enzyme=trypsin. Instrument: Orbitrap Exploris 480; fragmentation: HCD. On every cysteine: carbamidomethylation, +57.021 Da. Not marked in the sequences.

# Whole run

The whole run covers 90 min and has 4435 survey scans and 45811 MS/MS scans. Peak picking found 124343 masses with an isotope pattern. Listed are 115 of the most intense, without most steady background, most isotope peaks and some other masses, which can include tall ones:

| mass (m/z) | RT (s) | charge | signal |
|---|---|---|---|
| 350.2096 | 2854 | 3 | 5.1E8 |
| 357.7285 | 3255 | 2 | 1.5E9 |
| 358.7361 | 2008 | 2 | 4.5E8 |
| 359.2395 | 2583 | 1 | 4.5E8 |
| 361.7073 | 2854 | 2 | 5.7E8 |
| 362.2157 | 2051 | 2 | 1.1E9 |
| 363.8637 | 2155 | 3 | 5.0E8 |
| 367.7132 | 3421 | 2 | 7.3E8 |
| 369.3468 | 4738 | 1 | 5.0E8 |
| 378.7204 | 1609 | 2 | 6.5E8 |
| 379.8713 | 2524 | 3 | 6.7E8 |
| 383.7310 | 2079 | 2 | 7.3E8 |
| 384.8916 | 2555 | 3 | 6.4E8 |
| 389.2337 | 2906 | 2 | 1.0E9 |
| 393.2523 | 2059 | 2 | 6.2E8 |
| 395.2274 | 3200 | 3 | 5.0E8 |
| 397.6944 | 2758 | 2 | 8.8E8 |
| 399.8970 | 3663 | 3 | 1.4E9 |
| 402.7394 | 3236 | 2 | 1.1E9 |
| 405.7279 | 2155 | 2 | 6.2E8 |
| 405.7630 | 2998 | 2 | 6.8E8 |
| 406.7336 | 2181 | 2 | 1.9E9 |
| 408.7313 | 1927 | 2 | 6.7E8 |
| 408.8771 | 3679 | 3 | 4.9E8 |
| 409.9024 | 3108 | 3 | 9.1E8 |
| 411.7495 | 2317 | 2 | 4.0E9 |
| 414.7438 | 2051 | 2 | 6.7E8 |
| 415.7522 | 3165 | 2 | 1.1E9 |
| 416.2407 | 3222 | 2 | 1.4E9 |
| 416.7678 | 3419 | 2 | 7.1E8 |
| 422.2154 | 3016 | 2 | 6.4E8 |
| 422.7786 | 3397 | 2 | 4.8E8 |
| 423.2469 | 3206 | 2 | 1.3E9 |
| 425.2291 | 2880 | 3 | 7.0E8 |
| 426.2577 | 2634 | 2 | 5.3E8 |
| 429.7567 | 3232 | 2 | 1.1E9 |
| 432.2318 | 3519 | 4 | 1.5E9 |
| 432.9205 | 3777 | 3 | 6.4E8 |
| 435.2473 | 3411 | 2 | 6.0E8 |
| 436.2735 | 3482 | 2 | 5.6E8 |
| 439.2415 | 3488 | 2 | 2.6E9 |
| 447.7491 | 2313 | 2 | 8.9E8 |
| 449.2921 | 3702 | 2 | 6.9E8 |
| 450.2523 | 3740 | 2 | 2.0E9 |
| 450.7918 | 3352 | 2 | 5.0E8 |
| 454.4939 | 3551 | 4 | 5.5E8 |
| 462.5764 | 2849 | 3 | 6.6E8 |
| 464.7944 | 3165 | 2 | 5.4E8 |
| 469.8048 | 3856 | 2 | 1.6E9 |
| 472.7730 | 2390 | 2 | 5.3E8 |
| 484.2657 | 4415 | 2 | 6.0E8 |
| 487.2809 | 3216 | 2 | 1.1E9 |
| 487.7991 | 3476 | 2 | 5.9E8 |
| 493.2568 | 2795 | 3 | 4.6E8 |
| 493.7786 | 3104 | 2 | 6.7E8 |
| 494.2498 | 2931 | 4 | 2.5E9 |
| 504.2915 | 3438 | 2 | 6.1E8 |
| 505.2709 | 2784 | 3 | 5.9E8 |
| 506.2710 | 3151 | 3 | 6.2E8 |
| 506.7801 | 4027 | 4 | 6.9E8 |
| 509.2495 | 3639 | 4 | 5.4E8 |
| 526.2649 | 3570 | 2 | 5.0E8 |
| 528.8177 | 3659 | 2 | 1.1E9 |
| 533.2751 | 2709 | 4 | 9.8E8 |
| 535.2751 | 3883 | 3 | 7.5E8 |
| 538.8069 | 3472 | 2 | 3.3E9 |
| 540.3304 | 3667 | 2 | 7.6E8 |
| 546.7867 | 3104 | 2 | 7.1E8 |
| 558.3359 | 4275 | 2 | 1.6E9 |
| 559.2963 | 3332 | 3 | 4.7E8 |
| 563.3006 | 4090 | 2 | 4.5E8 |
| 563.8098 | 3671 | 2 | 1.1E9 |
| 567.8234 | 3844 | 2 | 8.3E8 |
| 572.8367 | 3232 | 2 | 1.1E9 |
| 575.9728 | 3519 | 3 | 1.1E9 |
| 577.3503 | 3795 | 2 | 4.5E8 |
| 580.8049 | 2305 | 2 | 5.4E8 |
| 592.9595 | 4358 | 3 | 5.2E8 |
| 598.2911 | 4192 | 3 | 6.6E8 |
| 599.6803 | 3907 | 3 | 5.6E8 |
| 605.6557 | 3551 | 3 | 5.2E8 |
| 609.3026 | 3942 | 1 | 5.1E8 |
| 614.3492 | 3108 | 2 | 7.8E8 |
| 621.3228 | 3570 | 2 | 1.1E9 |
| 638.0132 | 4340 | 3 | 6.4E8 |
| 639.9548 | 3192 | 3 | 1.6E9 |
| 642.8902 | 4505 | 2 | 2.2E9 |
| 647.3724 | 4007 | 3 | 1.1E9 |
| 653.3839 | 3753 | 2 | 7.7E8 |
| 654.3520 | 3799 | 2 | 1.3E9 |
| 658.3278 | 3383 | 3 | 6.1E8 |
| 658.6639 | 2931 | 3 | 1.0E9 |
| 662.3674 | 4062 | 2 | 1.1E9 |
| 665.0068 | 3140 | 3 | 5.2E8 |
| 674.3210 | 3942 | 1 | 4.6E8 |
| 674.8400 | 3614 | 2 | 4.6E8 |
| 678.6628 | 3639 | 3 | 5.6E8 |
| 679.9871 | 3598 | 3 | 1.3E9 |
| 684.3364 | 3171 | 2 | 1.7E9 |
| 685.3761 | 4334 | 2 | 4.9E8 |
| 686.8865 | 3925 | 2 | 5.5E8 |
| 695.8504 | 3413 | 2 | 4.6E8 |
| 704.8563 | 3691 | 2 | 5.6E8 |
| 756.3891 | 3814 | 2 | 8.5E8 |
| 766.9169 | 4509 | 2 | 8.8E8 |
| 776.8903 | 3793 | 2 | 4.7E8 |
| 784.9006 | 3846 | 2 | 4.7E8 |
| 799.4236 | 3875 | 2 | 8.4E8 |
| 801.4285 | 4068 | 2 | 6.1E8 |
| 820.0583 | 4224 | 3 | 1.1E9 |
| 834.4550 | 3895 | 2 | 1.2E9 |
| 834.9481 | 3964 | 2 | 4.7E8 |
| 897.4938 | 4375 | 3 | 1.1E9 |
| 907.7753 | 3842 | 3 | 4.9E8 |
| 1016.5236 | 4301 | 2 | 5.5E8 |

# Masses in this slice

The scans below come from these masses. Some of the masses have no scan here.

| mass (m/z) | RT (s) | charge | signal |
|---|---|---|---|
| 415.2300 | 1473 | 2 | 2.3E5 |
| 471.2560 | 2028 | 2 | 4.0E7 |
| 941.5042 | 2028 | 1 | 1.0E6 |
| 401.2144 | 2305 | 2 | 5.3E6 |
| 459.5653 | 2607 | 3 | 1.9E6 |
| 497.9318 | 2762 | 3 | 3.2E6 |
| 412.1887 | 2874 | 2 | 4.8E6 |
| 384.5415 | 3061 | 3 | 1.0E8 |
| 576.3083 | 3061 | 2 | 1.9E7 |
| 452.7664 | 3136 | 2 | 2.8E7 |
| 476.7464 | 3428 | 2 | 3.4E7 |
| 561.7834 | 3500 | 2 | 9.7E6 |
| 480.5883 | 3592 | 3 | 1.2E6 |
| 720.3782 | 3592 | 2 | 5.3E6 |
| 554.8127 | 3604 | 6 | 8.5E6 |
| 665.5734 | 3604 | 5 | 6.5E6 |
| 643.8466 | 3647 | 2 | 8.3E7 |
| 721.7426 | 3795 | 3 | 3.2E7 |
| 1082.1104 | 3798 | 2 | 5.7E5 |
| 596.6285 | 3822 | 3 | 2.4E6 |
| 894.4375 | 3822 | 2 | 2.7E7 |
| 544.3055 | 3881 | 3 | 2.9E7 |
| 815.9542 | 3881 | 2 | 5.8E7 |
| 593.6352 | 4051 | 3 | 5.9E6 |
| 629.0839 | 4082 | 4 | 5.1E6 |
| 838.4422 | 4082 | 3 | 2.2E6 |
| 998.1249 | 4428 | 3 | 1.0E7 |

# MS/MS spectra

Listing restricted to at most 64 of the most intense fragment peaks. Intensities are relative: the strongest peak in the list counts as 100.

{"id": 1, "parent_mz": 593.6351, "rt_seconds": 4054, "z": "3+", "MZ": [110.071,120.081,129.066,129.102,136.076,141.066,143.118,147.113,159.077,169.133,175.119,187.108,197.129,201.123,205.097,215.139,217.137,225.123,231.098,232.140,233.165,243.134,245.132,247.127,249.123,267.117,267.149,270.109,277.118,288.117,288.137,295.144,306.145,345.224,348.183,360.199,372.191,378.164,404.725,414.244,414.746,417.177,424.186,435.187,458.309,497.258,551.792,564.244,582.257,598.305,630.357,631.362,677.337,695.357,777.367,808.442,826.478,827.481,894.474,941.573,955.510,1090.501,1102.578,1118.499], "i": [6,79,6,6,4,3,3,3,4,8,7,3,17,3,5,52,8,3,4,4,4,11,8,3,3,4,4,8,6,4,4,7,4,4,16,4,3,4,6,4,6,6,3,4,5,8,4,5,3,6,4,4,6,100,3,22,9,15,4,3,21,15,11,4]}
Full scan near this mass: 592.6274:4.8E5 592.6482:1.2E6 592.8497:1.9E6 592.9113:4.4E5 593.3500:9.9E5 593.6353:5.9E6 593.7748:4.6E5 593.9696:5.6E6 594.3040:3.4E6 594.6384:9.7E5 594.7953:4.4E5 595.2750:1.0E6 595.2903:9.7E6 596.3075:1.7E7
Annotated peaks: 175.119 -> y1, 232.140 -> y2, 360.199 -> y3, 497.258 -> y4, 598.305 -> y5, 695.357 -> y6, 348.183 -> y6²⁺, 808.442 -> y7, 404.725 -> y7²⁺, 955.510 -> y8, 1102.578 -> y9, 551.792 -> y9²⁺, 243.134 -> b2, 225.123 -> b2-H2O, 372.191 -> b3-H2O, 215.139 -> a2, 141.066 -> GT-H2O internal, 159.077 -> GT internal, 205.097 -> FG internal, 231.098 -> TE internal, 249.123 -> EF-CO internal, 267.149 -> FF-CO internal, 270.109 -> GTE-H2O internal, 277.118 -> EF internal, 288.117 -> GTE internal, 288.137 -> FGT-H2O internal, 295.144 -> FF internal, 306.145 -> FGT internal, 378.164 -> TEF internal, 424.186 -> EFF internal, 435.187 -> FGTE internal, 110.071 -> imm(H), 120.081 -> imm(F)
Best hit: EIFGTEFFLPTHQGR
Match probability: 0.99
Runners-up: none in contention

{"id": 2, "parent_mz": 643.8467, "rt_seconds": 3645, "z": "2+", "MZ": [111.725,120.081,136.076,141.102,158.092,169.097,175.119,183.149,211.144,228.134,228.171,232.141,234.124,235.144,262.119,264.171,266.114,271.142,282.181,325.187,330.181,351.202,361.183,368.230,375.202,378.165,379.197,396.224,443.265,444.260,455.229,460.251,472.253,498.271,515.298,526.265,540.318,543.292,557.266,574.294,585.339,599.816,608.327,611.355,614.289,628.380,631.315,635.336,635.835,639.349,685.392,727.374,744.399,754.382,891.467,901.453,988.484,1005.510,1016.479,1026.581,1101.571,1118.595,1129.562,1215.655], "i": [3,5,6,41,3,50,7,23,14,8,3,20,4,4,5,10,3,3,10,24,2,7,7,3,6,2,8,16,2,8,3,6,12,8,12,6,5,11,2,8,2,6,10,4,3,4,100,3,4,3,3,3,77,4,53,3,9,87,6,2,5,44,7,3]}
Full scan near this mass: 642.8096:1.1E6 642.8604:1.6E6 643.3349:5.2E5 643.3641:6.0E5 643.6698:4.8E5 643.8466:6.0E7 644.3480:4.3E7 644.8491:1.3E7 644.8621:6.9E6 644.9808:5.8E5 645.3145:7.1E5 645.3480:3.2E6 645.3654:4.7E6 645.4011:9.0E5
Annotated peaks: 175.119 -> y1, 232.141 -> y2, 361.183 -> y3, 460.251 -> y4, 574.294 -> y5, 631.315 -> y6, 744.399 -> y7, 891.467 -> y8, 1005.510 -> y9, 1118.595 -> y10, 1215.655 -> y11, 608.327 -> y11²⁺, 169.097 -> b2, 282.181 -> b3, 396.224 -> b4, 543.292 -> b5, 158.092 -> y1-NH3, 557.266 -> y5-NH3, 614.289 -> y6-NH3, 727.374 -> y7-NH3, 988.484 -> y9-NH3, 1101.571 -> y10-NH3, 599.816 -> y11-NH3²⁺, 264.171 -> b3-H2O, 379.197 -> b4-NH3, 526.265 -> b5-NH3, 639.349 -> b6-NH3, 141.102 -> a2, 368.230 -> a4, 515.298 -> a5, 635.336 -> prec-NH3²⁺, 183.149 -> PL-CO internal, 211.144 -> PL internal, 228.134 -> LN internal, 234.124 -> NF-CO internal, 262.119 -> NF internal, 271.142 -> GNV internal, 325.187 -> PLN internal, 375.202 -> LNF internal, 472.253 -> PLNF internal, 585.339 -> PLNFI internal, 120.081 -> imm(F), 635.835 -> prec-NH3²⁺+i
Best hit: APLNFIGNVEGR
Match probability: 0.99
Runners-up: none in contention

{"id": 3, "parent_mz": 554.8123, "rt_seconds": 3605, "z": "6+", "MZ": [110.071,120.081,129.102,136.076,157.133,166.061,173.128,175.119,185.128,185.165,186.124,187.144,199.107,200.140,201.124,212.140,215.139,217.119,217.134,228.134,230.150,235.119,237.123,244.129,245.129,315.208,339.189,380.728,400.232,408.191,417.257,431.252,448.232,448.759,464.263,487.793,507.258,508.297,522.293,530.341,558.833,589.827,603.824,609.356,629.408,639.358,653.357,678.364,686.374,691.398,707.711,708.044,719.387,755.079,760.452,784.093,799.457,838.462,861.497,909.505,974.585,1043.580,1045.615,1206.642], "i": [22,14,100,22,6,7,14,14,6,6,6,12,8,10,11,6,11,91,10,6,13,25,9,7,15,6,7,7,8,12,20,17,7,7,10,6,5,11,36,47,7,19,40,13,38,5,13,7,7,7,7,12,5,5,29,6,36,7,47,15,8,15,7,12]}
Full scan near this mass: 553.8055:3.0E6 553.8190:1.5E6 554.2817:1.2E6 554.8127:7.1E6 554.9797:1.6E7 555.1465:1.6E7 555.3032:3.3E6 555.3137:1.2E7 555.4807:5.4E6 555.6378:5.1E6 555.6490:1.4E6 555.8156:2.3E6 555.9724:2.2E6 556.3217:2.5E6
Annotated peaks: 175.119 -> y1, 417.257 -> y3, 530.341 -> y4, 629.408 -> y5, 315.208 -> y5²⁺, 760.452 -> y6, 380.728 -> y6²⁺, 861.497 -> y7, 431.252 -> y7²⁺, 974.585 -> y8, 487.793 -> y8²⁺, 1045.615 -> y9, 558.833 -> y10²⁺, 609.356 -> y11²⁺, 755.079 -> y21³⁺, 230.150 -> b2, 464.263 -> b4, 339.189 -> b6²⁺, 784.093 -> b23³⁺, 400.232 -> y3-NH3, 212.140 -> b2-H2O, 244.129 -> TAA internal, 448.232 -> PHVN internal, 110.071 -> imm(H)
Best hit: TKPHVNIGTIGHVDHGKTTLTAAITMVLNKR
Match probability: 0.90
Runners-up: none in contention

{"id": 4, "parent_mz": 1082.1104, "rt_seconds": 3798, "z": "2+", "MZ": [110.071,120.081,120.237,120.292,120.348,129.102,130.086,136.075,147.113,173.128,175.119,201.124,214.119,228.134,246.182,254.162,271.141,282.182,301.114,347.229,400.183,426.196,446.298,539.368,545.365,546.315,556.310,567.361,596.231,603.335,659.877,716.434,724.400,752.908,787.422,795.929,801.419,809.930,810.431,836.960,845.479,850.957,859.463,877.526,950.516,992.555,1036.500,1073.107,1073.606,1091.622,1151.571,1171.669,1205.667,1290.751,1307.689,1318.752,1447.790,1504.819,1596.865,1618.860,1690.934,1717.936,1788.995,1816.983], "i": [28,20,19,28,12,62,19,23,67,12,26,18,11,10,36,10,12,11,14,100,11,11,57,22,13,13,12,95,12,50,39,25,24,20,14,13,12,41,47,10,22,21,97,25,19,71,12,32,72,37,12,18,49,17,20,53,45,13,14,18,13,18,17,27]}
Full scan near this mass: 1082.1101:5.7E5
Annotated peaks: 147.113 -> y1, 246.182 -> y2, 347.229 -> y3, 446.298 -> y4, 545.365 -> y5, 716.434 -> y7, 845.479 -> y8, 1171.669 -> y11, 1596.865 -> y16, 254.162 -> b2, 567.361 -> b5, 877.526 -> b9, 992.555 -> b10, 1091.622 -> b11, 546.315 -> b11²⁺, 1205.667 -> b12, 603.335 -> b12²⁺, 1318.752 -> b13, 659.877 -> b13²⁺, 1447.790 -> b14, 724.400 -> b14²⁺, 1504.819 -> b15, 752.908 -> b15²⁺, 1618.860 -> b16, 809.930 -> b16²⁺, 1717.936 -> b17, 859.463 -> b17²⁺, 1816.983 -> b18, 129.102 -> y1-H2O, 130.086 -> y1-NH3, 801.419 -> b16-NH3²⁺, 850.957 -> b17-NH3²⁺, 950.516 -> b19-H2O²⁺, 539.368 -> a5, 1290.751 -> a13, 1788.995 -> a18, 1073.107 -> prec-H2O²⁺, 1073.606 -> prec-NH3²⁺, 173.128 -> IS-CO internal, 201.124 -> IS internal, 214.119 -> VN internal, 228.134 -> NI internal, 271.141 -> GNV internal, 301.114 -> EGN internal, 400.183 -> EGNV internal, 426.196 -> PGGVD internal, 810.431 -> b16²⁺+i
Best hit: RPISIPGGVDVNIEGNVVTVK
Match probability: 0.98
Runners-up: none in contention

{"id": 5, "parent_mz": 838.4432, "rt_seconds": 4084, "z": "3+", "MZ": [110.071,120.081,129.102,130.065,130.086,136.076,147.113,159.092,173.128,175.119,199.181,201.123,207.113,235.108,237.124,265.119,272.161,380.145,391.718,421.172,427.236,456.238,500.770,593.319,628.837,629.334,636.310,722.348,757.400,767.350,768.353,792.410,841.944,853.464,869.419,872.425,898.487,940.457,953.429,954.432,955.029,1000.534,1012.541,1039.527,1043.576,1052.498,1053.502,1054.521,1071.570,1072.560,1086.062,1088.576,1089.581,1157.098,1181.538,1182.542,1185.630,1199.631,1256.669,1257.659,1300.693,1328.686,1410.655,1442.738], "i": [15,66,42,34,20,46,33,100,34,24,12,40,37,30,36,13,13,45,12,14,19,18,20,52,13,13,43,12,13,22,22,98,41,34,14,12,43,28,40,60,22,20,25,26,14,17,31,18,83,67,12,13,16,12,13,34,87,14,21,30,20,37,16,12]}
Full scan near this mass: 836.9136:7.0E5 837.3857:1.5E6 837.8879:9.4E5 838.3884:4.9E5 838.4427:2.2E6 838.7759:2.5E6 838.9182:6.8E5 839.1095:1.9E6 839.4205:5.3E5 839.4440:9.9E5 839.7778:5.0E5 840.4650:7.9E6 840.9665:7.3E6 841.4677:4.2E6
Annotated peaks: 147.113 -> y1, 1088.576 -> y9, 1185.630 -> y10, 593.319 -> y10²⁺, 1256.669 -> y11, 628.837 -> y11²⁺, 1442.738 -> y12, 757.400 -> y13²⁺, 391.718 -> b7²⁺, 853.464 -> b8, 427.236 -> b8²⁺, 1000.534 -> b9, 500.770 -> b9²⁺, 1071.570 -> b10, 1257.659 -> b11, 629.334 -> b11²⁺, 1328.686 -> b12, 129.102 -> y1-H2O, 130.086 -> y1-NH3, 1043.576 -> a10, 1300.693 -> a12, 722.348 -> PGFKEY internal, 120.081 -> imm(F), 136.076 -> imm(Y), 159.092 -> imm(W), 1089.581 -> y9+i
Best hit: NAQRLQAAFAWAPGFKEYFAVK
Match probability: 0.90
Runners-up: none in contention

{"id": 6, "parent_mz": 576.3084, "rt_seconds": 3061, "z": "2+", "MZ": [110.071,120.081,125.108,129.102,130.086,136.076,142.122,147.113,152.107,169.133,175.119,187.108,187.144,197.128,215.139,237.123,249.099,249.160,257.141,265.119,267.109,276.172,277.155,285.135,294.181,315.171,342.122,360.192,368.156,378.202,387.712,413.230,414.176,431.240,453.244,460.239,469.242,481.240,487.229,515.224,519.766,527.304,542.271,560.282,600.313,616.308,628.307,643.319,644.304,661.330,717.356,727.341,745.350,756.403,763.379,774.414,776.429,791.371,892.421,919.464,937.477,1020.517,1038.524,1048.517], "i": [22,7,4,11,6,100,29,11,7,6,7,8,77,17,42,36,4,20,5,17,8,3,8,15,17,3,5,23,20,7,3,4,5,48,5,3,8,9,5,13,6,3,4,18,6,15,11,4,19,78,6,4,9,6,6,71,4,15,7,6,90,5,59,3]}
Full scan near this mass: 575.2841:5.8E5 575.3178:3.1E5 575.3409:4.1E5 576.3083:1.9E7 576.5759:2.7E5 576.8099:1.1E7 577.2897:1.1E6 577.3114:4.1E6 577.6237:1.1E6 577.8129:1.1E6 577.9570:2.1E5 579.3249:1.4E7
Annotated peaks: 147.113 -> y1, 294.181 -> y2, 431.240 -> y3, 560.282 -> y4, 661.330 -> y5, 774.414 -> y6, 387.712 -> y6²⁺, 937.477 -> y7, 469.242 -> y7²⁺, 1038.524 -> y8, 519.766 -> y8²⁺, 215.139 -> b2, 378.202 -> b3, 129.102 -> y1-H2O, 130.086 -> y1-NH3, 276.172 -> y2-H2O, 277.155 -> y2-NH3, 413.230 -> y3-H2O, 542.271 -> y4-H2O, 643.319 -> y5-H2O, 644.304 -> y5-NH3, 756.403 -> y6-H2O, 919.464 -> y7-H2O, 460.239 -> y7-H2O²⁺, 1020.517 -> y8-H2O, 197.128 -> b2-H2O, 360.192 -> b3-H2O, 187.144 -> a2, 237.123 -> TY-CO internal, 249.099 -> EH-H2O internal, 257.141 -> HF-CO internal, 265.119 -> TY internal, 267.109 -> EH internal, 285.135 -> HF internal, 368.156 -> TEH internal, 414.176 -> EHF internal, 481.240 -> LTEH internal, 515.224 -> TEHF internal, 110.071 -> imm(H), 120.081 -> imm(F), 136.076 -> imm(Y)
Best hit: ITYLTEHFK
Match probability: 0.99
Runners-up: none in contention

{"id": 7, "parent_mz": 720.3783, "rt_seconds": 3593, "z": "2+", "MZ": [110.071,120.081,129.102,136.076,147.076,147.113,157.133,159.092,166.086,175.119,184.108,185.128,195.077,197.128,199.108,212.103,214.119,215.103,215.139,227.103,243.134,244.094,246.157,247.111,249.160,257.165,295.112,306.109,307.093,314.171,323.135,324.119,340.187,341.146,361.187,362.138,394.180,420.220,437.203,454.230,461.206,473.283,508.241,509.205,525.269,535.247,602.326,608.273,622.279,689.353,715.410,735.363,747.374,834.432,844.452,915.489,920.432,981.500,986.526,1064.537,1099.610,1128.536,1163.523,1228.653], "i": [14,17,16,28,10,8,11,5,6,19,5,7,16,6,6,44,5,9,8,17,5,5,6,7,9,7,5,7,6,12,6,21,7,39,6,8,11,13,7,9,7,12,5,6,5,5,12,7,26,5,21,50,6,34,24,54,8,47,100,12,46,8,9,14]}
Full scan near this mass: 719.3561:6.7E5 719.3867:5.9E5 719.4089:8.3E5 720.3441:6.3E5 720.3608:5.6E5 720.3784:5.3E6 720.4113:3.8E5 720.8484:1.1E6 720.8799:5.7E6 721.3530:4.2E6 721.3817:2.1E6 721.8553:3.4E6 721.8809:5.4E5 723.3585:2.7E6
Annotated peaks: 175.119 -> y1, 473.283 -> y4, 602.326 -> y5, 715.410 -> y6, 844.452 -> y7, 915.489 -> y8, 986.526 -> y9, 1099.610 -> y10, 1228.653 -> y11, 212.103 -> b2, 341.146 -> b3, 454.230 -> b4, 525.269 -> b5, 195.077 -> b2-NH3, 323.135 -> b3-H2O, 324.119 -> b3-NH3, 437.203 -> b4-NH3, 508.241 -> b5-NH3, 184.108 -> a2, 157.133 -> IA-CO internal, 185.128 -> IA internal, 199.108 -> PE-CO internal, 215.139 -> EI-CO internal, 227.103 -> PE internal, 243.134 -> EI internal, 340.187 -> PEI internal
Best hit: NPEIAAEIEQGIR
Match probability: 0.99
Runners-up: none in contention
Looks chimeric with: VDVM(+15.99)FVISDSSAR, charge 2, m/z 721.35; its peaks: 215.103 -> b2, 246.157 -> y2, 314.171 -> b3, 420.220 -> y4, 461.206 -> b4, 535.247 -> y5, 608.273 -> b5, 622.279 -> y6, 735.363 -> y7, 834.432 -> y8, 981.500 -> y9, 1128.536 -> y10

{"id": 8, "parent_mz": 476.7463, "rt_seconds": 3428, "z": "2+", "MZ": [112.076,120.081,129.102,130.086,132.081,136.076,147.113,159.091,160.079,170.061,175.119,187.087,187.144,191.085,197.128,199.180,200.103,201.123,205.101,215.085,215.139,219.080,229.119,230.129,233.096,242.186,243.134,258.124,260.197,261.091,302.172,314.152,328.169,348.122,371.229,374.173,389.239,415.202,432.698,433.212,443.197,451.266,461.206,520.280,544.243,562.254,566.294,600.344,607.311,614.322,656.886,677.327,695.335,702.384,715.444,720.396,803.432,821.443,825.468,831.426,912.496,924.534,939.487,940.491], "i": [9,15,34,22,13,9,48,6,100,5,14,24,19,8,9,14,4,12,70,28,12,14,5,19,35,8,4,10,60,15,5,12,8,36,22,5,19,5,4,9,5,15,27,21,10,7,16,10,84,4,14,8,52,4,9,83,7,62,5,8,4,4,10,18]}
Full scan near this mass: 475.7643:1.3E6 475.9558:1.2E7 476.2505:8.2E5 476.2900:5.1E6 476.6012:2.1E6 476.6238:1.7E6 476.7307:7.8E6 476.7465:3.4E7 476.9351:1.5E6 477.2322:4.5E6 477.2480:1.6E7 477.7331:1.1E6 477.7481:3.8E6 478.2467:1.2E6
Annotated peaks: 147.113 -> y1, 260.197 -> y2, 389.239 -> y3, 520.280 -> y4, 607.311 -> y5, 720.396 -> y6, 821.443 -> y7, 233.096 -> b2, 433.212 -> b4, 129.102 -> y1-H2O, 130.086 -> y1-NH3, 242.186 -> y2-H2O, 371.229 -> y3-H2O, 702.384 -> y6-H2O, 803.432 -> y7-H2O, 215.085 -> b2-H2O, 328.169 -> b3-H2O, 415.202 -> b4-H2O, 205.101 -> a2, 187.144 -> TL-CO internal, 191.085 -> SM-CO internal, 197.128 -> TL-H2O internal, 201.123 -> LS internal, 215.139 -> TL internal, 219.080 -> SM internal, 243.134 -> EL internal, 261.091 -> ME internal, 302.172 -> TLS internal, 348.122 -> SME internal, 374.173 -> MEL internal, 461.206 -> LSME internal
Best hit: MTLSMELK
Match probability: 0.99
Runners-up: none in contention

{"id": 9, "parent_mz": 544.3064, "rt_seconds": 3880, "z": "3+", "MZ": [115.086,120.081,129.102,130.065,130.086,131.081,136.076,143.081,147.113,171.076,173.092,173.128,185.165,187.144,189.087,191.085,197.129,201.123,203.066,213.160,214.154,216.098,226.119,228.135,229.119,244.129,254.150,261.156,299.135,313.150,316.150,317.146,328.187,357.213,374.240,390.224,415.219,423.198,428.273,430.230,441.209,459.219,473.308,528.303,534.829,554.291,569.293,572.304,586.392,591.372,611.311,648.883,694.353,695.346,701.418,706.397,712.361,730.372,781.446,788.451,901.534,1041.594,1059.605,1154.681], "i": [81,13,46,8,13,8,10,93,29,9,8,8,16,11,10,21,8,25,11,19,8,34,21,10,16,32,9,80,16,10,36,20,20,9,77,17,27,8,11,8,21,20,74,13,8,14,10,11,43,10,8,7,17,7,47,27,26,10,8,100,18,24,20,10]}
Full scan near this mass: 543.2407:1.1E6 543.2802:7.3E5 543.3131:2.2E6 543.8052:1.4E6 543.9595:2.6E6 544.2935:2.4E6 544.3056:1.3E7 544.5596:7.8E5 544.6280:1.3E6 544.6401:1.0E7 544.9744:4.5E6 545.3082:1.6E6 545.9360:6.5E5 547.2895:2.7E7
Annotated peaks: 147.113 -> y1, 261.156 -> y2, 131.081 -> y2²⁺, 374.240 -> y3, 473.308 -> y4, 586.392 -> y5, 701.418 -> y6, 788.451 -> y7, 901.534 -> y8, 1059.605 -> y10, 143.081 -> b2, 244.129 -> b3, 459.219 -> b5, 572.304 -> b6, 730.372 -> b8, 129.102 -> y1-H2O, 130.086 -> y1-NH3, 357.213 -> y3-NH3, 1041.594 -> y10-H2O, 1154.681 -> y11-H2O, 226.119 -> b3-H2O, 313.150 -> b4-H2O, 441.209 -> b5-H2O, 554.291 -> b6-H2O, 611.311 -> b7-H2O, 712.361 -> b8-H2O, 115.086 -> a2, 171.076 -> TS-H2O internal, 173.092 -> AT internal, 173.128 -> LS-CO internal, 185.165 -> IV-CO internal, 189.087 -> TS internal, 201.123 -> LS internal, 203.066 -> SD internal, 213.160 -> IV internal, 216.098 -> SQ internal, 228.135 -> LN internal, 229.119 -> DI internal, 299.135 -> TSQ-H2O internal, 316.150 -> LSD internal, 317.146 -> TSQ internal, 328.187 -> DIV internal, 415.219 -> SDIV internal, 430.230 -> TSQI internal
Best hit: AATSQIGTLSDIVLNK
Match probability: 0.99
Runners-up: none in contention

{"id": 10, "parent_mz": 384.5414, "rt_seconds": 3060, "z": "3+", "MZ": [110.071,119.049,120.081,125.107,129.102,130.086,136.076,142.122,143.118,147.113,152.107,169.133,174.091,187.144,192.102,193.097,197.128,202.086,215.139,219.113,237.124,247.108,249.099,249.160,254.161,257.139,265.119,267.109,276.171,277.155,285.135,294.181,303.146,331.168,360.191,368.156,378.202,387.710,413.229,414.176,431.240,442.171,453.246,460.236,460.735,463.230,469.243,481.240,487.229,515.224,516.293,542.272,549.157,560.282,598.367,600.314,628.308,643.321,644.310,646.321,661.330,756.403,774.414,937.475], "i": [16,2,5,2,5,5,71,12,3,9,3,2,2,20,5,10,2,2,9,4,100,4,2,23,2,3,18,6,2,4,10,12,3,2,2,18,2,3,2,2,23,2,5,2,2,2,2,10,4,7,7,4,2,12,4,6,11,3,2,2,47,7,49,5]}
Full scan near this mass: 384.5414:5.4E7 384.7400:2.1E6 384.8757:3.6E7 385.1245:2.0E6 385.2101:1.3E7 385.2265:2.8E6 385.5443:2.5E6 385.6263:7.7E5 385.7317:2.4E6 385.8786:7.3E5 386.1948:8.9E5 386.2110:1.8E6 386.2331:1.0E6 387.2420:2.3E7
Same neutral mass as scan 6, in a different charge state and at about the same time. Recurring here: that scan's y2, y3, y4, y5, y6, y6²⁺, y7 and y7²⁺.
Annotated peaks: 147.113 -> y1, 294.181 -> y2, 431.240 -> y3, 560.282 -> y4, 661.330 -> y5, 331.168 -> y5²⁺, 774.414 -> y6, 387.710 -> y6²⁺, 937.475 -> y7, 469.243 -> y7²⁺, 215.139 -> b2, 378.202 -> b3, 129.102 -> y1-H2O, 130.086 -> y1-NH3, 276.171 -> y2-H2O, 277.155 -> y2-NH3, 413.229 -> y3-H2O, 542.272 -> y4-H2O, 643.321 -> y5-H2O, 644.310 -> y5-NH3, 756.403 -> y6-H2O, 460.236 -> y7-H2O²⁺, 197.128 -> b2-H2O, 360.191 -> b3-H2O, 187.144 -> a2, 237.124 -> TY-CO internal, 247.108 -> TY-H2O internal, 249.099 -> EH-H2O internal, 257.139 -> HF-CO internal, 265.119 -> TY internal, 267.109 -> EH internal, 285.135 -> HF internal, 368.156 -> TEH internal, 414.176 -> EHF internal, 481.240 -> LTEH internal, 515.224 -> TEHF internal, 110.071 -> imm(H), 120.081 -> imm(F), 136.076 -> imm(Y), 460.735 -> y7-H2O²⁺+i
Best hit: ITYLTEHFK
Match probability: 0.99
Runners-up: none in contention

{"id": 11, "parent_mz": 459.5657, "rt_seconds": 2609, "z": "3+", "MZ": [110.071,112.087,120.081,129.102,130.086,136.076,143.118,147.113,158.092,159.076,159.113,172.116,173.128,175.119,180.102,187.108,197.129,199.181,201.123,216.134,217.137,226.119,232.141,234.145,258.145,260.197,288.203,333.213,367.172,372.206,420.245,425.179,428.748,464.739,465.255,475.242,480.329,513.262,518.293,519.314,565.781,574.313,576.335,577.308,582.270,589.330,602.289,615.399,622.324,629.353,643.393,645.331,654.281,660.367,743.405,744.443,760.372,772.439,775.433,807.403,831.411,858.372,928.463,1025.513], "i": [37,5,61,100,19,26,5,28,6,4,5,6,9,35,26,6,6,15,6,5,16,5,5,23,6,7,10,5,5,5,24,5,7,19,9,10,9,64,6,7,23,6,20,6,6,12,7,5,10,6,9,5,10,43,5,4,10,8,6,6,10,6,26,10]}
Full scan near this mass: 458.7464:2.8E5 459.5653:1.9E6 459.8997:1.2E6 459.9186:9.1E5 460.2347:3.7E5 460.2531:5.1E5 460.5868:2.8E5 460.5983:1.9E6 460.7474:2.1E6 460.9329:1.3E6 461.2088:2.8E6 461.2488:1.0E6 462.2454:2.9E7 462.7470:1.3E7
Annotated peaks: 147.113 -> y1, 234.145 -> y2, 333.213 -> y3, 420.245 -> y4, 519.314 -> y5, 576.335 -> y6, 367.172 -> b3, 654.281 -> b6, 858.372 -> b8, 129.102 -> y1-H2O, 130.086 -> y1-NH3, 216.134 -> y2-H2O, 565.781 -> y11-NH3²⁺, 425.179 -> HTGE internal, 110.071 -> imm(H), 120.081 -> imm(F)
Best hit: TQHTGEFGVSVSK
Match probability: 0.99
Runners-up: none in contention

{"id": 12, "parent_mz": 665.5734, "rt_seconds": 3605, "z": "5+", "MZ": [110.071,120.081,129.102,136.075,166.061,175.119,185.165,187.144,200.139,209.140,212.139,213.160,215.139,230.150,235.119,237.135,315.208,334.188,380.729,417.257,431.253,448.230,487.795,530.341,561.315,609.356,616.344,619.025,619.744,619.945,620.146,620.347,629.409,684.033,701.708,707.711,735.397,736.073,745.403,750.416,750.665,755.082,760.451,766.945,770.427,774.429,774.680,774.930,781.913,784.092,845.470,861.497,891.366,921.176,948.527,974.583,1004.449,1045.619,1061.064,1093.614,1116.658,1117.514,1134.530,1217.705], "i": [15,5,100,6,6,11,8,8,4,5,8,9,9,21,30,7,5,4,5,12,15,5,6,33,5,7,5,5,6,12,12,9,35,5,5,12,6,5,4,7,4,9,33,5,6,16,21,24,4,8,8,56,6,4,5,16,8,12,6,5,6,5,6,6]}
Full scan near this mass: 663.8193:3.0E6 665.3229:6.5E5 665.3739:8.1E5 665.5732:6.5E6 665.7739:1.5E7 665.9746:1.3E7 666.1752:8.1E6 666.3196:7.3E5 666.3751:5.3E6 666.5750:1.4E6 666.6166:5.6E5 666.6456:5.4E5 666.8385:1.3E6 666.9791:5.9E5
The same neutral mass as scan 3, at another charge and at about the same time. The peaks in common include that scan's y6²⁺, y7, y7²⁺, y8, y8²⁺, y9, y11²⁺ and y21³⁺.
Annotated peaks: 175.119 -> y1, 417.257 -> y3, 530.341 -> y4, 629.409 -> y5, 315.208 -> y5²⁺, 760.451 -> y6, 380.729 -> y6²⁺, 861.497 -> y7, 431.253 -> y7²⁺, 974.583 -> y8, 487.795 -> y8²⁺, 1045.619 -> y9, 1116.658 -> y10, 1217.705 -> y11, 609.356 -> y11²⁺, 766.945 -> y14²⁺, 619.025 -> y17³⁺, 736.073 -> y20³⁺, 755.082 -> y21³⁺, 845.470 -> y24³⁺, 921.176 -> y26³⁺, 619.744 -> y29⁵⁺, 230.150 -> b2, 948.527 -> b9, 735.397 -> b14²⁺, 784.092 -> b23³⁺, 212.139 -> b2-H2O, 185.165 -> VL-CO internal, 187.144 -> TI-CO internal, 209.140 -> HV-CO internal, 213.160 -> VL internal, 215.139 -> TI internal, 235.119 -> PH internal, 237.135 -> HV internal, 334.188 -> PHV internal, 448.230 -> PHVN internal, 561.315 -> PHVNI internal, 110.071 -> imm(H), 619.945 -> y29⁵⁺+i, 620.146 -> y29⁵⁺+2i, 620.347 -> y29⁵⁺+3i
Best hit: TKPHVNIGTIGHVDHGKTTLTAAITMVLNKR
Match probability: 0.98
Runners-up: none in contention

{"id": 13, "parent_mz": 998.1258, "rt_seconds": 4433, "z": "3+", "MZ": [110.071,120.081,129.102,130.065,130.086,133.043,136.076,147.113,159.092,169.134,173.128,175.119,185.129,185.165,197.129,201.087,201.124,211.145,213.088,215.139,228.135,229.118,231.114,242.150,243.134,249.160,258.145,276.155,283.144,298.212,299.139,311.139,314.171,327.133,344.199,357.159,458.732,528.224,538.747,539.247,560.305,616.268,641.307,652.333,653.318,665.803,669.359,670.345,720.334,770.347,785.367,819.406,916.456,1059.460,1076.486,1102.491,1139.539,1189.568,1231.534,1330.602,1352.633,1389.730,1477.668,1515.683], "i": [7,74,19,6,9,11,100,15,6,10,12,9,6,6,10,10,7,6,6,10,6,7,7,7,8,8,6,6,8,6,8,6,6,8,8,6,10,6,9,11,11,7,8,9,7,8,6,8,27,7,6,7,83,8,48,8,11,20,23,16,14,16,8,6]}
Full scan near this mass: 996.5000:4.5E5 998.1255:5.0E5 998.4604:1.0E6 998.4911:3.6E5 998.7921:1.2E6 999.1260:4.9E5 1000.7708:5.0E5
Annotated peaks: 147.113 -> y1, 276.155 -> y2, 560.305 -> y5, 720.334 -> y6, 819.406 -> y7, 916.456 -> y8, 458.732 -> y8²⁺, 1076.486 -> y9, 538.747 -> y9²⁺, 1189.568 -> y10, 1352.633 -> y11, 201.087 -> b2, 314.171 -> b3, 670.345 -> b6, 785.367 -> b7, 1102.491 -> b10, 1231.534 -> b11, 1330.602 -> b12, 1477.668 -> b13, 129.102 -> y1-H2O, 130.086 -> y1-NH3, 258.145 -> y2-H2O, 1059.460 -> y9-NH3, 539.247 -> b5-H2O, 652.333 -> b6-H2O, 653.318 -> b6-NH3, 169.134 -> PV-CO internal, 185.129 -> AL internal, 197.129 -> PV internal, 201.124 -> LD-CO internal, 215.139 -> LE-CO internal, 228.135 -> NL internal, 229.118 -> LD internal, 243.134 -> LE internal, 283.144 -> FY-CO internal, 299.139 -> YY-CO internal, 311.139 -> FY internal, 327.133 -> YY internal, 357.159 -> CPV internal, 528.224 -> PVCGN internal, 641.307 -> PVCGNI internal, 120.081 -> imm(F), 133.043 -> imm(C(cam)), 136.076 -> imm(Y)
Best hit: EALENLDSTEEVFYYLCPVCGNIEK
Match probability: 0.99
Runners-up: none in contention

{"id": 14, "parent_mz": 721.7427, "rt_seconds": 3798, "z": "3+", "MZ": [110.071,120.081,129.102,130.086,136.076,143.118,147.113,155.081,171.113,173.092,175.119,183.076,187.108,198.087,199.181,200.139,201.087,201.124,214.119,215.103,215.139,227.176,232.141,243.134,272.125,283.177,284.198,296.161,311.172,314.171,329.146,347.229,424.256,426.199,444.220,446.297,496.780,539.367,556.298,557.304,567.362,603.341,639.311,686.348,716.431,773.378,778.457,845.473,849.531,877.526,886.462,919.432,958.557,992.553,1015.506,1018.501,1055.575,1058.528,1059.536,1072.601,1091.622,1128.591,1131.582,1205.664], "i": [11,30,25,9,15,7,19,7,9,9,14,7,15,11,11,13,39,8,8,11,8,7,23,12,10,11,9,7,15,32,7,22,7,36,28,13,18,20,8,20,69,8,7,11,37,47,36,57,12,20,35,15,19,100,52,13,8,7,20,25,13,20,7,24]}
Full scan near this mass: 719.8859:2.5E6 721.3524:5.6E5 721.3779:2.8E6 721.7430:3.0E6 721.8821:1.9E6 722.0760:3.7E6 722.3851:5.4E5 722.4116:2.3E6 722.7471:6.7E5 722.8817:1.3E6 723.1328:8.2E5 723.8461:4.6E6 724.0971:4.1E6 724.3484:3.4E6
The same neutral mass as scan 4, at another charge and at about the same time. Shared peaks include that scan's b11, b12, b12²⁺, y1, y3, y4, y7 and y8.
Annotated peaks: 147.113 -> y1, 347.229 -> y3, 446.297 -> y4, 716.431 -> y7, 845.473 -> y8, 958.557 -> y9, 1072.601 -> y10, 567.362 -> b5, 778.457 -> b8, 877.526 -> b9, 992.553 -> b10, 496.780 -> b10²⁺, 1091.622 -> b11, 1205.664 -> b12, 603.341 -> b12²⁺, 129.102 -> y1-H2O, 130.086 -> y1-NH3, 215.139 -> y4-NH3²⁺, 1055.575 -> y10-NH3, 175.119 -> b3-H2O²⁺, 539.367 -> a5, 849.531 -> a9, 155.081 -> PG internal, 187.108 -> VD-CO internal, 201.124 -> IS internal, 214.119 -> VN internal, 215.103 -> VD internal, 243.134 -> IE internal, 272.125 -> GVD internal, 311.172 -> PGGV internal, 314.171 -> VDV internal, 329.146 -> DVN internal, 426.199 -> PGGVD internal
Best hit: RPISIPGGVDVNIEGNVVTVK
Match probability: 0.99
Runners-up: none in contention

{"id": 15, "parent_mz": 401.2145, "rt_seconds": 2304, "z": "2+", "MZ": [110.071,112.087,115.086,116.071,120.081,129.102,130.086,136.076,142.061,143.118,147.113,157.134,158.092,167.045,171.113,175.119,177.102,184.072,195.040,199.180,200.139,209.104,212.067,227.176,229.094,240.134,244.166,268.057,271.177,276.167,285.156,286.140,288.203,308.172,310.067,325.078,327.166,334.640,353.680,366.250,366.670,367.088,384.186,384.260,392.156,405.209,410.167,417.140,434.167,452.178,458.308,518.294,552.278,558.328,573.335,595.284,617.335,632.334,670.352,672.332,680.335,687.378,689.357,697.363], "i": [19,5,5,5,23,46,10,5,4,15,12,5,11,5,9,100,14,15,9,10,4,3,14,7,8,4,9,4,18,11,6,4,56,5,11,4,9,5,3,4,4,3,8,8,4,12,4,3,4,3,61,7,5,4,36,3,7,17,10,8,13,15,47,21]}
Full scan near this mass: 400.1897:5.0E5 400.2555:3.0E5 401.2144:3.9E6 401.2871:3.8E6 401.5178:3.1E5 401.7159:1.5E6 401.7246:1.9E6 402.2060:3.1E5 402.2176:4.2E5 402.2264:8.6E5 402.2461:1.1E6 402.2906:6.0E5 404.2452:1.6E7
Annotated peaks: 175.119 -> y1, 288.203 -> y2, 458.308 -> y4, 573.335 -> y5, 687.378 -> y6, 229.094 -> b2, 158.092 -> y1-NH3, 271.177 -> y2-NH3, 384.260 -> y3-NH3, 670.352 -> y6-NH3, 212.067 -> b2-NH3, 143.118 -> GI-CO internal, 171.113 -> GI internal, 199.180 -> II-CO internal, 227.176 -> II internal, 286.140 -> DGI internal, 112.087 -> imm(R-NH3)
Best hit: NNDGIIR
Match probability: 0.85
Runners-up: other [0.15]

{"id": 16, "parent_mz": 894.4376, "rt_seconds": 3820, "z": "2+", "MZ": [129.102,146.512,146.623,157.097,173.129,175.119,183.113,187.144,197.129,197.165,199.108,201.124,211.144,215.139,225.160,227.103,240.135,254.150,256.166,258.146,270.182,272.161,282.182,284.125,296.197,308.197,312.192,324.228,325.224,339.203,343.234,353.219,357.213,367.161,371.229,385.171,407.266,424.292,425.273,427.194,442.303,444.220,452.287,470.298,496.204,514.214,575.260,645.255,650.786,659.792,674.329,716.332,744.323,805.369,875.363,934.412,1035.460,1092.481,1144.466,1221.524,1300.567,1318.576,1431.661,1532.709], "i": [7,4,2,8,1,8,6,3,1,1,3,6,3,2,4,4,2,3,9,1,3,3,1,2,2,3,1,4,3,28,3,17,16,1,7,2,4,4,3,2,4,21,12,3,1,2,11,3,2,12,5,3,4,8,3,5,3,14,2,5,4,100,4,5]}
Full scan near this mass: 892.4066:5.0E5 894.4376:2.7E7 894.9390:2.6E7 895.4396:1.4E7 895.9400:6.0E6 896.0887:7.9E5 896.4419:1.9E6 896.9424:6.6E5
Annotated peaks: 175.119 -> y1, 444.220 -> y4, 575.260 -> y5, 674.329 -> y6, 805.369 -> y7, 934.412 -> y8, 1035.460 -> y9, 1092.481 -> y10, 1221.524 -> y11, 1318.576 -> y12, 659.792 -> y12²⁺, 1431.661 -> y13, 716.332 -> y13²⁺, 1532.709 -> y14, 157.097 -> b2, 256.166 -> b3, 357.213 -> b4, 470.298 -> b5, 427.194 -> y4-NH3, 1300.567 -> y12-H2O, 650.786 -> y12-H2O²⁺, 339.203 -> b4-H2O, 452.287 -> b5-H2O, 129.102 -> a2, 442.303 -> a5, 173.129 -> VT-CO internal, 183.113 -> VT-H2O internal, 187.144 -> TL-CO internal, 197.129 -> TL-H2O internal, 199.108 -> PE-CO internal, 201.124 -> VT internal, 211.144 -> LP internal, 215.139 -> TL internal, 227.103 -> PE internal, 284.125 -> PEG internal, 312.192 -> TLP internal, 385.171 -> PEGT internal, 514.214 -> PEGTE internal, 645.255 -> PEGTEM internal
Best hit: GVVTLPEGTEMVMPGDR
Match probability: 0.99
Runners-up: none in contention

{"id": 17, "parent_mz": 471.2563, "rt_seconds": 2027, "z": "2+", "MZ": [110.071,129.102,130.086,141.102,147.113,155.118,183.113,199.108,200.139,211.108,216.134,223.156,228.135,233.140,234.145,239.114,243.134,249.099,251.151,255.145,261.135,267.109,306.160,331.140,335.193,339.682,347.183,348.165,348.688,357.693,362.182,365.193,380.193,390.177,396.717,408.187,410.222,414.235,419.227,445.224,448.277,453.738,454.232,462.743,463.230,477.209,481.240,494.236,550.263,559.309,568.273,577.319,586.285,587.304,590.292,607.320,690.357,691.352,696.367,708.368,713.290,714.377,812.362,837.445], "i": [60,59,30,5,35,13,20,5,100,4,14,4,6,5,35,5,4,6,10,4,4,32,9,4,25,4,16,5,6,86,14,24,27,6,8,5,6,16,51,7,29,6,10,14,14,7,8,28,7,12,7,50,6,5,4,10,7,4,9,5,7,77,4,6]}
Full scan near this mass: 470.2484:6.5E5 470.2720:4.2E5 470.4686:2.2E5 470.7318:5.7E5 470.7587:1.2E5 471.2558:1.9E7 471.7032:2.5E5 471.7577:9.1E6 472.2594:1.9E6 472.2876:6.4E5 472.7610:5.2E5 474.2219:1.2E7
Annotated peaks: 147.113 -> y1, 234.145 -> y2, 335.193 -> y3, 448.277 -> y4, 577.319 -> y5, 714.377 -> y6, 357.693 -> y6²⁺, 414.235 -> y7²⁺, 228.135 -> b2, 365.193 -> b3, 494.236 -> b4, 607.320 -> b5, 708.368 -> b6, 129.102 -> y1-H2O, 130.086 -> y1-NH3, 216.134 -> y2-H2O, 559.309 -> y5-H2O, 696.367 -> y6-H2O, 348.688 -> y6-H2O²⁺, 211.108 -> b2-NH3, 347.183 -> b3-H2O, 348.165 -> b3-NH3, 477.209 -> b4-NH3, 590.292 -> b5-NH3, 690.357 -> b6-H2O, 200.139 -> a2, 462.743 -> prec-NH3²⁺, 223.156 -> LH-CO internal, 239.114 -> HE-CO internal, 243.134 -> EI internal, 249.099 -> HE-H2O internal, 251.151 -> LH internal, 267.109 -> HE internal, 362.182 -> LHE-H2O internal, 380.193 -> LHE internal, 481.240 -> HEIT internal, 110.071 -> imm(H)
Best hit: NLHEITSK
Match probability: 0.99
Runners-up: none in contention

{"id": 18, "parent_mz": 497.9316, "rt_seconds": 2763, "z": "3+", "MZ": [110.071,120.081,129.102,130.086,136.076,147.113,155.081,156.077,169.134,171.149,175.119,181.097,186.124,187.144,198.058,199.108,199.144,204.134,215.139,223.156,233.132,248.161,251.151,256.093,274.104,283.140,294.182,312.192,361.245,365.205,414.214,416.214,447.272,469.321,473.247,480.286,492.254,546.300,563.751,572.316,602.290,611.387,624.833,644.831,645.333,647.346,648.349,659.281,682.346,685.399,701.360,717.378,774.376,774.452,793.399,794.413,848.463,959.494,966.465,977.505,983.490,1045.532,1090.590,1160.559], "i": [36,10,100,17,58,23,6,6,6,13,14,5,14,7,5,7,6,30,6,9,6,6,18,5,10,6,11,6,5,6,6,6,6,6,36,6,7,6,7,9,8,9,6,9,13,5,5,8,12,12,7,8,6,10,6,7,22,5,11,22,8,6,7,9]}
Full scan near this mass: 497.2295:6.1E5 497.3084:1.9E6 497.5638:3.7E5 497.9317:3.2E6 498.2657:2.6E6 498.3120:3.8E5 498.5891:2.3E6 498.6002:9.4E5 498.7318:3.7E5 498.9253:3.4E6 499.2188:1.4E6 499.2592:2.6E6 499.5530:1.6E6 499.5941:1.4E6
Annotated peaks: 147.113 -> y1, 204.134 -> y2, 416.214 -> y4, 572.316 -> y5, 685.399 -> y6, 848.463 -> y7, 977.505 -> y8, 1090.590 -> y9, 624.833 -> y11²⁺, 682.346 -> y12²⁺, 644.831 -> b11²⁺, 129.102 -> y1-H2O, 130.086 -> y1-NH3, 186.124 -> y2-H2O, 959.494 -> y8-H2O, 283.140 -> b3-H2O, 492.254 -> prec-NH3³⁺, 256.093 -> DGT-H2O internal, 274.104 -> DGT internal, 136.076 -> imm(Y), 645.333 -> b11²⁺+i
Best hit: KDGTLEYLRPDGK
Match probability: 0.99
Runners-up: none in contention
Looks chimeric with: M(+15.99)IIHPGQVEPSNR, charge 3, m/z 498.59; its peaks: 175.119 -> y1, 473.247 -> y4, 602.290 -> y5, 701.360 -> y6, 793.399 -> b7, 983.490 -> y9

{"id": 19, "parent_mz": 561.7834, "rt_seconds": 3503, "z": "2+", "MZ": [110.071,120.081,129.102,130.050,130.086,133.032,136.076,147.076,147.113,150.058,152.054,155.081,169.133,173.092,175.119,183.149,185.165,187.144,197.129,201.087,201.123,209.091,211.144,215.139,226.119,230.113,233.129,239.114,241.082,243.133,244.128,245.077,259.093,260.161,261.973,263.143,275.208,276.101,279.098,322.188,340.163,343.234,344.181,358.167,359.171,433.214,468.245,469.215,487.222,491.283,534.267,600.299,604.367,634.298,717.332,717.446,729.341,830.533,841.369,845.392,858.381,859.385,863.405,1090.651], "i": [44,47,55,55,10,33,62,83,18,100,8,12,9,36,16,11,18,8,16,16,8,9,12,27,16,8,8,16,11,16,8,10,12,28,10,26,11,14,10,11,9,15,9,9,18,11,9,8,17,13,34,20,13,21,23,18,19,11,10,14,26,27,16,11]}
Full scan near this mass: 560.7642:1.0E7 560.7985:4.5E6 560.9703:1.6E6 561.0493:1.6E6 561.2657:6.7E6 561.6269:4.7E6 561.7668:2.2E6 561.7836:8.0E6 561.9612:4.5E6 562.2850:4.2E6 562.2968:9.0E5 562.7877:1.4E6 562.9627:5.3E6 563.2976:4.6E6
Annotated peaks: 147.076 -> y1, 260.161 -> y2, 239.114 -> b2, 340.163 -> b3, 634.298 -> b5, 863.405 -> b7, 130.050 -> y1-NH3, 243.133 -> y2-NH3, 469.215 -> b4-H2O, 717.332 -> b6-H2O, 359.171 -> b6-H2O²⁺, 845.392 -> b7-H2O, 110.071 -> imm(H), 120.081 -> imm(F)
Best hit: HTTFFTQLQ
Match probability: 0.99
Runners-up: none in contention

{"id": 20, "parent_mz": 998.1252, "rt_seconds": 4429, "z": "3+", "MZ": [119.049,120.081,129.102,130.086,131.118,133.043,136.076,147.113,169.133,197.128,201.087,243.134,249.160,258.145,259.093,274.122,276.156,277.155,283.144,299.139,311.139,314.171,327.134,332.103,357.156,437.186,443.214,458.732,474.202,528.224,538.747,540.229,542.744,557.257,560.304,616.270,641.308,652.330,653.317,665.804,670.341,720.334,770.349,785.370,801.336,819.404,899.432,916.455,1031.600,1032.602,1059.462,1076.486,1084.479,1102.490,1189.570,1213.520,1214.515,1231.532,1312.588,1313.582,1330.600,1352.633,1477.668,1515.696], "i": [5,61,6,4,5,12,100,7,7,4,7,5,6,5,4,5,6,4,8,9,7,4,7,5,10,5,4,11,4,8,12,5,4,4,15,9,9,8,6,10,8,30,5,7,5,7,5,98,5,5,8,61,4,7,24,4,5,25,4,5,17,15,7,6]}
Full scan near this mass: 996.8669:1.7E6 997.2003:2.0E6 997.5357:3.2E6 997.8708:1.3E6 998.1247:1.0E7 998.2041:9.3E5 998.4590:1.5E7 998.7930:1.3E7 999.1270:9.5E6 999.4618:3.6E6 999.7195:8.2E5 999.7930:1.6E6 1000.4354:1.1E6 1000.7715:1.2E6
Same precursor as scan 13 and at about the same time. Shared peaks include that scan's y6, y7, y8, y8²⁺, y9, y9²⁺, y10 and y11.
Annotated peaks: 147.113 -> y1, 276.156 -> y2, 560.304 -> y5, 720.334 -> y6, 819.404 -> y7, 916.455 -> y8, 458.732 -> y8²⁺, 1076.486 -> y9, 538.747 -> y9²⁺, 1189.570 -> y10, 1352.633 -> y11, 1515.696 -> y12, 201.087 -> b2, 314.171 -> b3, 443.214 -> b4, 557.257 -> b5, 670.341 -> b6, 785.370 -> b7, 1102.490 -> b10, 1231.532 -> b11, 1330.600 -> b12, 1477.668 -> b13, 129.102 -> y1-H2O, 130.086 -> y1-NH3, 258.145 -> y2-H2O, 899.432 -> y8-NH3, 1059.462 -> y9-NH3, 540.229 -> b5-NH3, 652.330 -> b6-H2O, 653.317 -> b6-NH3, 1084.479 -> b10-H2O, 1213.520 -> b11-H2O, 1214.515 -> b11-NH3, 1312.588 -> b12-H2O, 1313.582 -> b12-NH3, 169.133 -> PV-CO internal, 197.128 -> PV internal, 243.134 -> LE internal, 249.160 -> YL-CO internal, 259.093 -> EE internal, 274.122 -> LC internal, 277.155 -> YL internal, 283.144 -> FY-CO internal, 299.139 -> YY-CO internal, 311.139 -> FY internal, 327.134 -> YY internal, 332.103 -> CGN internal, 357.156 -> CPV internal, 437.186 -> YLC internal, 474.202 -> FYY internal, 528.224 -> PVCGN internal, 641.308 -> PVCGNI internal, 120.081 -> imm(F), 133.043 -> imm(C(cam)), 136.076 -> imm(Y)
Best hit: EALENLDSTEEVFYYLCPVCGNIEK
Match probability: 0.99
Runners-up: none in contention

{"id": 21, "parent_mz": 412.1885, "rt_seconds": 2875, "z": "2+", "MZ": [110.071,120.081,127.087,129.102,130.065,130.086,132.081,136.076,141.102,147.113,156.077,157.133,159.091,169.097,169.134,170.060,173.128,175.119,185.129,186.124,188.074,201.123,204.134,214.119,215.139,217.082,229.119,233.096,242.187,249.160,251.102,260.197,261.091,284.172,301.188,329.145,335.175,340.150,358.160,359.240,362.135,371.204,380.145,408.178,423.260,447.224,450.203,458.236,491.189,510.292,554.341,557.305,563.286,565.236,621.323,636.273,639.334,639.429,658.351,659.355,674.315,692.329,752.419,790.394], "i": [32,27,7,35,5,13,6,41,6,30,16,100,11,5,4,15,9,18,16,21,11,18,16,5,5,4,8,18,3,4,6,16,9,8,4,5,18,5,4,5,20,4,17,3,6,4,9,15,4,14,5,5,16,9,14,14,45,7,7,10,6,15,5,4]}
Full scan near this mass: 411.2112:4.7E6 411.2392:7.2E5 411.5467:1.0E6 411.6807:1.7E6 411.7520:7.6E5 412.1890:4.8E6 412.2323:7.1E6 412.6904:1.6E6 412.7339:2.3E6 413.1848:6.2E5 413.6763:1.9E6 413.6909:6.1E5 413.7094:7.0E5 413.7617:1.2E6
Annotated peaks: 147.113 -> y1, 204.134 -> y2, 335.175 -> y3, 450.203 -> y4, 563.286 -> y5, 692.329 -> y6, 261.091 -> b2, 129.102 -> y1-H2O, 130.086 -> y1-NH3, 186.124 -> y2-H2O, 674.315 -> y6-H2O, 233.096 -> a2
Best hit: MELDMGK
Match probability: 0.95
Runners-up: none in contention

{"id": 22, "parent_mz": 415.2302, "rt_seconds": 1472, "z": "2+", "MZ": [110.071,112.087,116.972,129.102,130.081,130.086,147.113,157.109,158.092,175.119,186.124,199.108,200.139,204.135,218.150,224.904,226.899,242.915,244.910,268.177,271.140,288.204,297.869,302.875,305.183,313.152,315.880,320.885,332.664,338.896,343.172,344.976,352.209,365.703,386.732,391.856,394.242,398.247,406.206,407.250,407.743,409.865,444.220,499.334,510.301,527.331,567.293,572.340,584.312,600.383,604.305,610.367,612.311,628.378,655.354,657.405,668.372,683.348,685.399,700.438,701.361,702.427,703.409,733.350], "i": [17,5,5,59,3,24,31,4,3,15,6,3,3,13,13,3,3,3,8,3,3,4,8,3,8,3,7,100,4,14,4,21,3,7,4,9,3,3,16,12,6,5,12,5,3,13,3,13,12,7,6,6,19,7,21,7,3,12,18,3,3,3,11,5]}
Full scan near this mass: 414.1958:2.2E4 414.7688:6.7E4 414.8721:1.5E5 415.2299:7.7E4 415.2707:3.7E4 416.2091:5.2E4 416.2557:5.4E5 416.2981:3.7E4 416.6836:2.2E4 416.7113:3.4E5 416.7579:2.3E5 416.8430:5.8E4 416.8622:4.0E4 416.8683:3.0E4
Annotated peaks: 147.113 -> y1, 218.150 -> y2, 343.172 -> b3, 444.220 -> b4, 271.140 -> b5²⁺, 612.311 -> b6, 683.348 -> b7, 129.102 -> y1-H2O, 130.086 -> y1-NH3, 200.139 -> y2-H2O, 584.312 -> a6, 655.354 -> a7, 112.087 -> imm(R-NH3)
Best hit: REGTPAAK
Match probability: 0.70
Runners-up: other [0.30]

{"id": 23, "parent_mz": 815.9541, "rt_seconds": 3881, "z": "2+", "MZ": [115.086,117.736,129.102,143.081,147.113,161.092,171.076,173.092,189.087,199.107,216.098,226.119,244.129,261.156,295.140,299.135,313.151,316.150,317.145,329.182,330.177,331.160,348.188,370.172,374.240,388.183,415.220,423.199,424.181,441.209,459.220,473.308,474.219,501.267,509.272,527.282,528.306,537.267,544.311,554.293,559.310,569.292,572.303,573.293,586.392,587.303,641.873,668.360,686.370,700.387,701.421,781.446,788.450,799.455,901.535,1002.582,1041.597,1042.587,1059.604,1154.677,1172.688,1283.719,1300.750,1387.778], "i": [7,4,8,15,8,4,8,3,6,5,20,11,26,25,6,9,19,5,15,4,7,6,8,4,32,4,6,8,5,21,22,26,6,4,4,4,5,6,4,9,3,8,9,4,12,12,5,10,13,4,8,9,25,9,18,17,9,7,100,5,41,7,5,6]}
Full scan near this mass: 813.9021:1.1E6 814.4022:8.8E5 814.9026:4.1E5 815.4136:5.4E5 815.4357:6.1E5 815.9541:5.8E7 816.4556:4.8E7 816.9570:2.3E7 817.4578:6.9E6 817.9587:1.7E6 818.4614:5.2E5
Same neutral mass as scan 9, at another charge and at about the same time. The peaks in common include scan 9's y2, y3, y4, y5, y6, y7, y8 and y10.
Annotated peaks: 147.113 -> y1, 261.156 -> y2, 374.240 -> y3, 473.308 -> y4, 586.392 -> y5, 701.421 -> y6, 788.450 -> y7, 901.535 -> y8, 1002.582 -> y9, 1059.604 -> y10, 1172.688 -> y11, 1300.750 -> y12, 1387.778 -> y13, 143.081 -> b2, 244.129 -> b3, 331.160 -> b4, 459.220 -> b5, 572.303 -> b6, 129.102 -> y1-H2O, 1041.597 -> y10-H2O, 1042.587 -> y10-NH3, 1154.677 -> y11-H2O, 1283.719 -> y12-NH3, 641.873 -> y12-H2O²⁺, 226.119 -> b3-H2O, 313.151 -> b4-H2O, 441.209 -> b5-H2O, 554.293 -> b6-H2O, 115.086 -> a2, 544.311 -> a6, 161.092 -> TS-CO internal, 171.076 -> TS-H2O internal, 173.092 -> AT internal, 189.087 -> TS internal, 216.098 -> SQ internal, 299.135 -> TSQ-H2O internal, 316.150 -> LSD internal, 317.145 -> TSQ internal, 329.182 -> SQI internal, 388.183 -> ATSQ internal, 415.220 -> SDIV internal
Best hit: AATSQIGTLSDIVLNK
Match probability: 0.99
Runners-up: none in contention

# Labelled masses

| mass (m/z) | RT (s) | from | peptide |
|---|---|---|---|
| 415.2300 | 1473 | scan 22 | REGTPAAK (uncertain) |
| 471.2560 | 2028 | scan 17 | NLHEITSK |
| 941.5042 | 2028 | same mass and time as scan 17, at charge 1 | NLHEITSK |
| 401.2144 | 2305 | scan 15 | NNDGIIR |
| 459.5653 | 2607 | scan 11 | TQHTGEFGVSVSK |
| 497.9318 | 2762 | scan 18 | KDGTLEYLRPDGK |
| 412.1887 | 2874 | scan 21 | MELDMGK |
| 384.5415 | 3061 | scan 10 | ITYLTEHFK |
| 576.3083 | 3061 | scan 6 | ITYLTEHFK |
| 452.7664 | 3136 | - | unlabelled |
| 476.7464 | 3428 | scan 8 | MTLSMELK |
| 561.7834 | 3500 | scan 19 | HTTFFTQLQ |
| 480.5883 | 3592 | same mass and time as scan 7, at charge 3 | NPEIAAEIEQGIR |
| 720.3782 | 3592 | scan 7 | NPEIAAEIEQGIR |
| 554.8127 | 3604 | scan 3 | TKPHVNIGTIGHVDHGKTTLTAAITMVLNKR |
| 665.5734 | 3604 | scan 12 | TKPHVNIGTIGHVDHGKTTLTAAITMVLNKR |
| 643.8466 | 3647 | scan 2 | APLNFIGNVEGR |
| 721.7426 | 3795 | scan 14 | RPISIPGGVDVNIEGNVVTVK |
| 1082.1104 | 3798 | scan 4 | RPISIPGGVDVNIEGNVVTVK |
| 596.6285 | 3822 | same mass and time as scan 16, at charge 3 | GVVTLPEGTEMVMPGDR |
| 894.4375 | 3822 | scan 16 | GVVTLPEGTEMVMPGDR |
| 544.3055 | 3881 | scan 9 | AATSQIGTLSDIVLNK |
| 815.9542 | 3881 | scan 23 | AATSQIGTLSDIVLNK |
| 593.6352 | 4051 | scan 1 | EIFGTEFFLPTHQGR |
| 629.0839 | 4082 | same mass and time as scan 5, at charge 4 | NAQRLQAAFAWAPGFKEYFAVK |
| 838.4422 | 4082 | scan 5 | NAQRLQAAFAWAPGFKEYFAVK |
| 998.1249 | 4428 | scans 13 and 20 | EALENLDSTEEVFYYLCPVCGNIEK |